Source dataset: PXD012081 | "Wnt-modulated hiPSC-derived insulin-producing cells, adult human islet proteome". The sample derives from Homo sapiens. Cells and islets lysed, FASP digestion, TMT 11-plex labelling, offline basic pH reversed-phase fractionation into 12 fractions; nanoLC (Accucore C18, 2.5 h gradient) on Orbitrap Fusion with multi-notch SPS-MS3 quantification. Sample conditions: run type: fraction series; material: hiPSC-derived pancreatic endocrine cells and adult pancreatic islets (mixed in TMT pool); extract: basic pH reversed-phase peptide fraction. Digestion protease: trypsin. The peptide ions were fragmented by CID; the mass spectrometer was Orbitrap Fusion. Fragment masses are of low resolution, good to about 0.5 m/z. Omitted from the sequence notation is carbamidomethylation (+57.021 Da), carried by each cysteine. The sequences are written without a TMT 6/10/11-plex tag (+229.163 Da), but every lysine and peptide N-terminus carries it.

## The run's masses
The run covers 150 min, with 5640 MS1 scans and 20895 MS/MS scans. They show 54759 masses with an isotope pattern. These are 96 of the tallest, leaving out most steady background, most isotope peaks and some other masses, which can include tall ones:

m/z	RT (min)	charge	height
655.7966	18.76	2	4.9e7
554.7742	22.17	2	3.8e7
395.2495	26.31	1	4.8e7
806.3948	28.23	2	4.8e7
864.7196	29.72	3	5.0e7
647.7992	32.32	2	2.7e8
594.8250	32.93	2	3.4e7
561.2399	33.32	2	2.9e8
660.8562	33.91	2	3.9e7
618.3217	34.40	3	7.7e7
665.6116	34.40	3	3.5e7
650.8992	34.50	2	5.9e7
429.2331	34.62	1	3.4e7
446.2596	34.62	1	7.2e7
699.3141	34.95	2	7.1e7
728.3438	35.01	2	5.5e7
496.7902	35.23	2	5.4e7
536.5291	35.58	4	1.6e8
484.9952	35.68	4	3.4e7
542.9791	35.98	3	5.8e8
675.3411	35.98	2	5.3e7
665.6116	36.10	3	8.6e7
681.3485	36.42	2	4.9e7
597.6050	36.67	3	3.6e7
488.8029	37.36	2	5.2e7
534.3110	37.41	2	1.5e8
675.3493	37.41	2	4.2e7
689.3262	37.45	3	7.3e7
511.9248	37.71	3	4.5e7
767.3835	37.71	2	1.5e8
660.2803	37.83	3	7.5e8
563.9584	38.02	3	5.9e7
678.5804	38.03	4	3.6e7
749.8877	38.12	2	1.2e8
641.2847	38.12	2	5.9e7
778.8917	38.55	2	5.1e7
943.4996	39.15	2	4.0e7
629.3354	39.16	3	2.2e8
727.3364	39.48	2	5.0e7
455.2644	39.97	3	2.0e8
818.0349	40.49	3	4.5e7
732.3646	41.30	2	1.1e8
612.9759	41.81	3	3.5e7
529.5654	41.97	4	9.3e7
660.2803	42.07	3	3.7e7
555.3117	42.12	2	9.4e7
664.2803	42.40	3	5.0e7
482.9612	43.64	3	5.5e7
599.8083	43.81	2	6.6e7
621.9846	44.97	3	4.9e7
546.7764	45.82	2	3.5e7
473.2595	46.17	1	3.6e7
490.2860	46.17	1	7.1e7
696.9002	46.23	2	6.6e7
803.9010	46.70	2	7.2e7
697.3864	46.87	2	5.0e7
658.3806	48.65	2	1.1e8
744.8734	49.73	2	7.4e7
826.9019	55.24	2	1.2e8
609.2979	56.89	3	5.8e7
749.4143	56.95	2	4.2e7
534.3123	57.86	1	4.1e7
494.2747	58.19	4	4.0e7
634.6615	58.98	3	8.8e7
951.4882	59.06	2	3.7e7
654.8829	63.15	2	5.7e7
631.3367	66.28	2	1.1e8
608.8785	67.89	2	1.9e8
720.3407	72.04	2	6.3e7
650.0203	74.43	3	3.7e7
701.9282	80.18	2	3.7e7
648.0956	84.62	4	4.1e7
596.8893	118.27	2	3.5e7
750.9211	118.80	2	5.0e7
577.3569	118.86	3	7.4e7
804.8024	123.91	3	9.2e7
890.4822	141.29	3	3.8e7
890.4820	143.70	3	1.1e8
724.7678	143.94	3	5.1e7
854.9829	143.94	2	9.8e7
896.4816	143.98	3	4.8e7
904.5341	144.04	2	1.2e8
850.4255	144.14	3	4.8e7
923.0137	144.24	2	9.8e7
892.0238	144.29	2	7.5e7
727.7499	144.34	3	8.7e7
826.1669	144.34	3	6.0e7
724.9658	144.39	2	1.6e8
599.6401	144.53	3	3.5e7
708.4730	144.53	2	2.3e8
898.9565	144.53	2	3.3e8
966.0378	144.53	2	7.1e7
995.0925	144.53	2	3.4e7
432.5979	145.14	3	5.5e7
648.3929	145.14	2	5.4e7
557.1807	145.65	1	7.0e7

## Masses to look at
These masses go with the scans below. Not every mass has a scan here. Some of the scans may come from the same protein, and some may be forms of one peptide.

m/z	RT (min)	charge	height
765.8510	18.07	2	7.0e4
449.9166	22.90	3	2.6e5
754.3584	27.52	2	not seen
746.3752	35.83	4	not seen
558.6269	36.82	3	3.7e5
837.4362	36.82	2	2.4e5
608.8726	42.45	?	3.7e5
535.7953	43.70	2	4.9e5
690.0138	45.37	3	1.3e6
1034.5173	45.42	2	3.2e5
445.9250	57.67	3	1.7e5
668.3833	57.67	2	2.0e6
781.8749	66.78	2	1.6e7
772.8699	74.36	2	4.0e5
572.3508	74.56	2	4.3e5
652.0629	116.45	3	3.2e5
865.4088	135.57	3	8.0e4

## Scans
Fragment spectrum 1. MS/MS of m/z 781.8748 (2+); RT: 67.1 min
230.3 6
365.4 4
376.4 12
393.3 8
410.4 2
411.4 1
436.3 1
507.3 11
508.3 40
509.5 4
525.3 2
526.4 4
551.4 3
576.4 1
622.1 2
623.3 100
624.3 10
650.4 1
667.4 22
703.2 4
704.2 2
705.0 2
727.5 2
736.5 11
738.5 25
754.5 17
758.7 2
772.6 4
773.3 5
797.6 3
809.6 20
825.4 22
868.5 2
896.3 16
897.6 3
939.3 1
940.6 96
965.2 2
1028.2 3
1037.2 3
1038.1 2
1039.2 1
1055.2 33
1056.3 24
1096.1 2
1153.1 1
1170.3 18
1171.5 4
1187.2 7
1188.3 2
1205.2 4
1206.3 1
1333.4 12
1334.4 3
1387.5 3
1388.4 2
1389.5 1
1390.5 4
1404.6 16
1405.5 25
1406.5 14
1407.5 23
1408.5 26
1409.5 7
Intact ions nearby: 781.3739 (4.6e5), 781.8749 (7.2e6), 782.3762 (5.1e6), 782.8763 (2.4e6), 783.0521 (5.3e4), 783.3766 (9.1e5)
Candidate: YDDMAACMK 0.99
Assignments: 365.4: a1; 376.4: y1; 393.3: b1; 507.3: y2; 508.3: b2; 509.5: b2 M+1; 623.3: b3; 624.3: b3 M+1; 667.4: y3; 736.5: b4-H2O; 738.5: y4; 754.5: b4; 809.6: y5; 825.4: b5; 868.5: a6; 896.3: b6; 940.6: y6; 1055.2: y7

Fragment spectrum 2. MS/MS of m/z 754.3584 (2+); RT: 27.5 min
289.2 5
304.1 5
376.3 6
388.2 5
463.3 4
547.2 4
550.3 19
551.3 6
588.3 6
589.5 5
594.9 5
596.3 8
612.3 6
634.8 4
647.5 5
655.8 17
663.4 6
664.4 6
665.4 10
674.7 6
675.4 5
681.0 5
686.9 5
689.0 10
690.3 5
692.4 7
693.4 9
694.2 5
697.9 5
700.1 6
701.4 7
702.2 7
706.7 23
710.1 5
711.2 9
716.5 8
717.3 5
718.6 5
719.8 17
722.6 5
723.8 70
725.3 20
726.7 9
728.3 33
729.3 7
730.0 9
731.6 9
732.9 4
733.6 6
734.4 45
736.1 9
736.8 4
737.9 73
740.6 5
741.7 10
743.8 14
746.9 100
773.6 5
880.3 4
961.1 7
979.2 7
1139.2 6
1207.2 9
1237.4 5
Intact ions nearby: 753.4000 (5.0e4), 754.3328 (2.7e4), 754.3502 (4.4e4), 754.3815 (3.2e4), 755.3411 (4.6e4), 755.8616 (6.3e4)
Candidate: unidentified

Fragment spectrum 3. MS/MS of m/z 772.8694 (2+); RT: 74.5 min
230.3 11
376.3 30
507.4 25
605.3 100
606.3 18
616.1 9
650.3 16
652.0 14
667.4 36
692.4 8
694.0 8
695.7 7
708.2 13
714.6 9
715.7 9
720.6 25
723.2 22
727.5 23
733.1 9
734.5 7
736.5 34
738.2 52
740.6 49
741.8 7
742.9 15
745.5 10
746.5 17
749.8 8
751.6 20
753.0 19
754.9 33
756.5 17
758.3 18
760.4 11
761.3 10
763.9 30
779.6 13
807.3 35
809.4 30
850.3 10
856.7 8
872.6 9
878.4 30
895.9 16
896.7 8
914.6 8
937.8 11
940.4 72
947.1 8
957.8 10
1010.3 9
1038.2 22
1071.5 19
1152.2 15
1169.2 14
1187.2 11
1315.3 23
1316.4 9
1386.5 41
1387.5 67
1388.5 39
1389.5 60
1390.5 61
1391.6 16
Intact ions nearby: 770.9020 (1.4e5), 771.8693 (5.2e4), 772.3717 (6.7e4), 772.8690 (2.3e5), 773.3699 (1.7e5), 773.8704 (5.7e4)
Candidate: YDD(-h2o)MAACMK 0.45 or YD(-h2o)DMAACMK 0.45
Same sequence; the site is what is uncertain.
Assignments for the first candidate: 376.3: y1; 507.4: y2; 605.3: b3; 606.3: b3 M+1; 650.3: y3-NH3; 667.4: y3; 738.2: y4; 763.9: parent-H2O++; 807.3: b5; 809.4: y5; 878.4: b6; 940.4: y6

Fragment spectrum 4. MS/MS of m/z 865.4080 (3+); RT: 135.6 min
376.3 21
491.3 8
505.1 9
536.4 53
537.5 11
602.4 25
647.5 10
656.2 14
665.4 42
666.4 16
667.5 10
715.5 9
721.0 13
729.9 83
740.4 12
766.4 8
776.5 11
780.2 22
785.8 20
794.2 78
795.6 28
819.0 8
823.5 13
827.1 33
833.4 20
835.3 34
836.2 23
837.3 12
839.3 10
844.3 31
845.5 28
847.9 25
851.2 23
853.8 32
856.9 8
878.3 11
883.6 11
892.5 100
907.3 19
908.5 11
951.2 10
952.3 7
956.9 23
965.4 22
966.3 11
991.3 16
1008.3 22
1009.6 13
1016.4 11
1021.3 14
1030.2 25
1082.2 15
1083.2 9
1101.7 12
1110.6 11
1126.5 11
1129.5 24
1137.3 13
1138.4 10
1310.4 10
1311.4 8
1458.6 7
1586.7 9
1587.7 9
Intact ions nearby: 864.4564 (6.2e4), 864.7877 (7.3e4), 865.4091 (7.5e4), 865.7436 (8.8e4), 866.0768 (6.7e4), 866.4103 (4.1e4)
Candidate: YGGCLGNMNNFETLEECK 0.99
Assignments: 536.4: y2; 537.5: y2 M+1; 656.2: b10++; 665.4: y3; 666.4: y3 M+1; 780.2: b5; 794.2: y4; 835.3: b13-H2O++; 844.3: b13++; 907.3: y5; 908.5: y5 M+1; 951.2: b7; 952.3: b7 M+1; 965.4: b15++; 991.3: y6-NH3; 1008.3: y6; 1101.7: y17++; 1137.3: y7; 1138.4: y7 M+1; 1310.4: b10; 1311.4: b10 M+1

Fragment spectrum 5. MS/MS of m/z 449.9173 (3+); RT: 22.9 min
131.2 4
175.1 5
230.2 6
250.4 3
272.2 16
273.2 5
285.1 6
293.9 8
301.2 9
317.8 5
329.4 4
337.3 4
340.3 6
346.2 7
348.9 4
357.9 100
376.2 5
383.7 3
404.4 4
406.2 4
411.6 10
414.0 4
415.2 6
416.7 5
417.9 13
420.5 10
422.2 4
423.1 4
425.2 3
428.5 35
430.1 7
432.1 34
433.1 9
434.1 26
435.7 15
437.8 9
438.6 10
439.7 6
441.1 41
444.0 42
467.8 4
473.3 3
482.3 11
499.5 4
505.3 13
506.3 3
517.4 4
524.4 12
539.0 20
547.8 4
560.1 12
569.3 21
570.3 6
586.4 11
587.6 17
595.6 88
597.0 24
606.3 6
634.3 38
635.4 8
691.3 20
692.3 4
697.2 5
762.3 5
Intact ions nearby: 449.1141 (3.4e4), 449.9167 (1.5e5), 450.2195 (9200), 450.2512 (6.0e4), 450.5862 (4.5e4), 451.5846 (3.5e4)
Candidate: AFGEGASARPR 0.99
Assignments: 175.1: y1; 272.2: y2; 293.9: y5++; 301.2: b1; 329.4: y6++; 346.2: b5++; 357.9: y7++; 425.2: b7++; 444.0: parent-H2O+++; 482.3: y4-NH3; 499.5: y4; 505.3: b3; 506.3: b3 M+1; 524.4: y10++; 539.0: b9++; 586.4: y5; 587.6: b10++; 634.3: b4; 635.4: b4 M+1; 691.3: b5; 692.3: b5 M+1

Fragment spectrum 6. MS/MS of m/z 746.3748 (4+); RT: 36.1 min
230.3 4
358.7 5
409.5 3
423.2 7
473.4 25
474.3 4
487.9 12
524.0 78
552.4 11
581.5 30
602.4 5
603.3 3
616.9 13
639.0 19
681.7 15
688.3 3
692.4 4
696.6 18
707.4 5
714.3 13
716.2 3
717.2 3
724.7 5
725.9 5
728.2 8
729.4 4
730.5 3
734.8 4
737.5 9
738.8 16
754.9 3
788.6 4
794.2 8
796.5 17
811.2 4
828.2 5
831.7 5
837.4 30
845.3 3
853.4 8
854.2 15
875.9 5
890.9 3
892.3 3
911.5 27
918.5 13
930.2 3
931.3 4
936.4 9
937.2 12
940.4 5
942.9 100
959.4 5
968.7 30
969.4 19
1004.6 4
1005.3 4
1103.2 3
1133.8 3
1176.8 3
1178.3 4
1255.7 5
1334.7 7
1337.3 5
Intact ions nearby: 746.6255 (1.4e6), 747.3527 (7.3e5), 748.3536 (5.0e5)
Candidate: KEEEEEEDDDDDSKEPK 0.99
Assignments: 358.7: b2++; 473.4: y2; 474.3: y2 M+1; 487.9: b4++; 524.0: y5++; 552.4: b5++; 581.5: y6++; 602.4: y3; 616.9: b6++; 639.0: y7++; 681.7: b7++; 696.6: y8++; 738.8: b8++; 796.5: b9++; 837.4: b15+++; 854.2: b10++; 875.9: y11++; 911.5: b11++; 940.4: y12++; 968.7: b12++; 1005.3: y13++; 1255.7: b15++

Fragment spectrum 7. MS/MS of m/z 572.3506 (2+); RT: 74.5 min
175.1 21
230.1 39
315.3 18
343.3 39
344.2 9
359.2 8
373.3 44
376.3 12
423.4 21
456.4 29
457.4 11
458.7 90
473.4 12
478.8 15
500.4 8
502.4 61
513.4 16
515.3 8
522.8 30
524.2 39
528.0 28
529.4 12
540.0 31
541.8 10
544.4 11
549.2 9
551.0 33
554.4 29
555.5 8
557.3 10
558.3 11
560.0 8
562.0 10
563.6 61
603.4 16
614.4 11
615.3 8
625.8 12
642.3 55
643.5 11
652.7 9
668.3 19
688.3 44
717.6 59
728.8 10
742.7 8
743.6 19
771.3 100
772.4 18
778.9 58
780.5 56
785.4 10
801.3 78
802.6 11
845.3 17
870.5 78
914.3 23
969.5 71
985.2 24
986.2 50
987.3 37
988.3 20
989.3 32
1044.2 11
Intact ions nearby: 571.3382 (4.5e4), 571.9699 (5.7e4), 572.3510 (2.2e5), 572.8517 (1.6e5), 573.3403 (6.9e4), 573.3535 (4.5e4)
Candidate: LLGEEVVR 0.99
Assignments: 175.1: y1; 315.3: a1; 343.3: b1; 373.3: y3; 456.4: b2; 457.4: b2 M+1; 502.4: y4; 513.4: b3; 563.6: parent-H2O++; 614.4: y5-NH3 or a4; 642.3: b4; 643.5: b4 M+1; 688.3: y6; 771.3: b5; 772.4: b5 M+1; 801.3: y7; 870.5: b6; 969.5: b7

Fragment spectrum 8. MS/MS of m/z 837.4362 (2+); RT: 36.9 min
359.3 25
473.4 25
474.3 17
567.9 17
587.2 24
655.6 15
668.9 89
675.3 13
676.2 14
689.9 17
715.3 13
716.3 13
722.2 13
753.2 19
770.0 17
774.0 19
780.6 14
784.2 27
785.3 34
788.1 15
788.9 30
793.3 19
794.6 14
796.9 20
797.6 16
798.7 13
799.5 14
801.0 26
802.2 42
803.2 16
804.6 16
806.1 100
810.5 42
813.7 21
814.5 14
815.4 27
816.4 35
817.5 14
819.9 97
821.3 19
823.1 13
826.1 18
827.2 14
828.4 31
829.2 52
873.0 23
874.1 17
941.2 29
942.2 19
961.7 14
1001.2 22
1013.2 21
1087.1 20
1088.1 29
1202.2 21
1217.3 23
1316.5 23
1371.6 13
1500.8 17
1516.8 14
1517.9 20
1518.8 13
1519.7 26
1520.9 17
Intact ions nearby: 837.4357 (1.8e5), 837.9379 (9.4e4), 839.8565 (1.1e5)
Candidate: EVESQAQQQLER 0.90
Assignments: 587.2: b3; 784.2: b5-H2O or y6-NH3; 785.3: b5-NH3; 801.0: y6; 802.2: b5; 803.2: b5 M+1; 828.4: parent-H2O++; 829.2: parent-NH3++; 1001.2: b7; 1087.1: y9

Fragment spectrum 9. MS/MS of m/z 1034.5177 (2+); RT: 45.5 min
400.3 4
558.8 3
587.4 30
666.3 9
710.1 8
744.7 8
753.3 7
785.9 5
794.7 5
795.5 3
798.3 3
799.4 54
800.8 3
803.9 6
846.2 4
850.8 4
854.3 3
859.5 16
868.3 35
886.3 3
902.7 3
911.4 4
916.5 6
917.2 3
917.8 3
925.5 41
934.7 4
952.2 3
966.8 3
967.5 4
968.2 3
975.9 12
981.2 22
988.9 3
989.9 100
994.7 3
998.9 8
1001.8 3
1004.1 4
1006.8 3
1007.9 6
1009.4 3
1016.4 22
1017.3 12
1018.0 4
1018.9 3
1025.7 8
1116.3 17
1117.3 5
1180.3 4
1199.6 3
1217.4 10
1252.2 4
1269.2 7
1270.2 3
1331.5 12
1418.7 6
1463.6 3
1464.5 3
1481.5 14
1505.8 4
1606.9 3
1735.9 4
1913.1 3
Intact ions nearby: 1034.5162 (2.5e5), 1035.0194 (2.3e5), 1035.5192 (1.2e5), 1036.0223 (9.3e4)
Candidate: KPDSMVTNSSTENEA 0.99
Assignments: 587.4: b1; 666.3: b2-H2O; 799.4: b3; 859.5: b12-H2O++; 868.3: b4-H2O or b12++; 886.3: b4; 925.5: b13++; 952.2: y9; 981.2: b14-H2O++ or b14-NH3++; 989.9: b14++; 1116.3: b6; 1117.3: b6 M+1; 1199.6: b7-H2O; 1217.4: b7; 1331.5: b8; 1418.7: b9; 1463.6: y14-H2O; 1464.5: y14-NH3; 1481.5: y14; 1505.8: b10; 1735.9: b12

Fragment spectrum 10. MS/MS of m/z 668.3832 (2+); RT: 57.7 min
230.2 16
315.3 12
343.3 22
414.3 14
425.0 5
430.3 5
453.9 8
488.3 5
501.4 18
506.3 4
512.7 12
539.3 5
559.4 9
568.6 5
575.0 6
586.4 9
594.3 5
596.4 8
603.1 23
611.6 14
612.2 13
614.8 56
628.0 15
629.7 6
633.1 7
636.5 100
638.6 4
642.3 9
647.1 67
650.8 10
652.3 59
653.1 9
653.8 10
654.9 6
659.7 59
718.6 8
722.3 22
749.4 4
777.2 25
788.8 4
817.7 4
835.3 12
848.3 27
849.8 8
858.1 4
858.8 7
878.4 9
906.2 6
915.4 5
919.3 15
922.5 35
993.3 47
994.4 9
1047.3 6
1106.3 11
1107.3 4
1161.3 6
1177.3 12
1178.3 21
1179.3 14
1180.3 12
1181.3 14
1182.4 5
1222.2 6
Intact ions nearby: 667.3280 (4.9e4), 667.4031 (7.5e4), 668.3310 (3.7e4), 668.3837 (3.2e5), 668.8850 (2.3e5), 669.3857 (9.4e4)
Candidate: LASIYAAQNR 0.99
Assignments: 315.3: a1; 343.3: b1; 414.3: b2; 488.3: y4; 501.4: b3; 559.4: y5; 586.4: a4; 596.4: b4-H2O; 659.7: parent-H2O++; 722.3: y6; 749.4: a5; 777.2: b5; 835.3: y7; 848.3: b6; 919.3: b7; 922.5: y8; 993.3: y9; 994.4: y9 M+1

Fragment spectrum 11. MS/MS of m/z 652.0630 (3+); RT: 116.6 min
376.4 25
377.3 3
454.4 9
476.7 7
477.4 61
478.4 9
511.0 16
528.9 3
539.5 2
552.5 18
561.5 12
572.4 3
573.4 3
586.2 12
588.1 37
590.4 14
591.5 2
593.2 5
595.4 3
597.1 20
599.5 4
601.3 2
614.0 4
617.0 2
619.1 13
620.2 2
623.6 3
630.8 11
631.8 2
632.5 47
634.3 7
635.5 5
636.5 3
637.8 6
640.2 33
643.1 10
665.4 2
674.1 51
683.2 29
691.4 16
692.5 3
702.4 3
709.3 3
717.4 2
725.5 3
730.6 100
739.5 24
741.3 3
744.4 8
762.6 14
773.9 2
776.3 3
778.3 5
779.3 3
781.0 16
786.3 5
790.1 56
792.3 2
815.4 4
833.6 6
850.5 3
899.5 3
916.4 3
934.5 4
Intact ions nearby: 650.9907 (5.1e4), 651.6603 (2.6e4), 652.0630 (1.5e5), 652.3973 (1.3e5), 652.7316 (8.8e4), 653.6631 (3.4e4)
Candidate: EVHLAQLTAATLTK 0.99
Assignments: 376.4: y1; 377.3: y1 M+1; 454.4: b6++; 477.4: y2; 478.4: y2 M+1; 511.0: b7++; 552.5: b8-H2O++; 561.5: b8++; 588.1: b9-H2O++ or y9++; 590.4: y3; 591.5: y3 M+1; 595.4: b3; 597.1: b9++; 632.5: b10++; 674.1: b11-H2O++; 683.2: b11++; 691.4: y4; 692.5: y4 M+1; 730.6: b12-H2O++; 739.5: b12++; 762.6: y5; 781.0: b13-H2O++; 790.1: b13++; 833.6: y6; 934.5: y7

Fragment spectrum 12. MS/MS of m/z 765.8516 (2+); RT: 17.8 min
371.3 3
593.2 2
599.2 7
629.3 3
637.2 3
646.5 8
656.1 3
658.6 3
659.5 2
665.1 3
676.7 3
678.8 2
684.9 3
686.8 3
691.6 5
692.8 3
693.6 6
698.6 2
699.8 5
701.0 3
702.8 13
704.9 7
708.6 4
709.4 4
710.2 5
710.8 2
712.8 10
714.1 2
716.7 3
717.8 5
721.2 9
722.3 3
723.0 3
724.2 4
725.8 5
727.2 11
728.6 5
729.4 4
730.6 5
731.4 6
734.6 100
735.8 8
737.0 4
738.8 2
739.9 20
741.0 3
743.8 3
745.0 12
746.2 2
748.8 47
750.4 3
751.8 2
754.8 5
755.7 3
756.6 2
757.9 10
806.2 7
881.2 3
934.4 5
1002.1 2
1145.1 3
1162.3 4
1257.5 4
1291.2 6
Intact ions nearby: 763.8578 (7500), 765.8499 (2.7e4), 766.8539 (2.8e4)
Candidate: unassigned

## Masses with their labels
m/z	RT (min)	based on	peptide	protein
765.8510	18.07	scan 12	unknown	-
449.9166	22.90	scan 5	AFGEGASARPR	CFC1B (or a close relative)
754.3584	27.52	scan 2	unknown	-
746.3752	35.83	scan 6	KEEEEEEDDDDDSKEPK	CHD4
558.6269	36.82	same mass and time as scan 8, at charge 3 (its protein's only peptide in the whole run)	EVESQAQQQLER	CACNB3 (rests on one peptide)
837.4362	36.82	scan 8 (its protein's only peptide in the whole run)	EVESQAQQQLER	CACNB3 (rests on one peptide)
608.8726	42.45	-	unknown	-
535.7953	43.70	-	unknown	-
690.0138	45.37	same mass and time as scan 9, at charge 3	KPDSMVTNSSTENEA	DYNC1LI2
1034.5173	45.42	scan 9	KPDSMVTNSSTENEA	DYNC1LI2
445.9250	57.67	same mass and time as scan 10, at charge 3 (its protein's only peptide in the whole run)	LASIYAAQNR	TTC19 (rests on one peptide)
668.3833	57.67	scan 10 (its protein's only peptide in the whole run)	LASIYAAQNR	TTC19 (rests on one peptide)
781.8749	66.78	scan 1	YDDMAACMK	YWHAZ
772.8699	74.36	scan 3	YDD(-h2o)MAACMK (site uncertain)	YWHAZ
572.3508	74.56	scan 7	LLGEEVVR	TELO2
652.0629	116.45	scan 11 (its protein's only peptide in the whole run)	EVHLAQLTAATLTK	VPS13A (rests on one peptide)
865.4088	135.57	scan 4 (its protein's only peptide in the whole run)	YGGCLGNMNNFETLEECK	TFPI (rests on one peptide)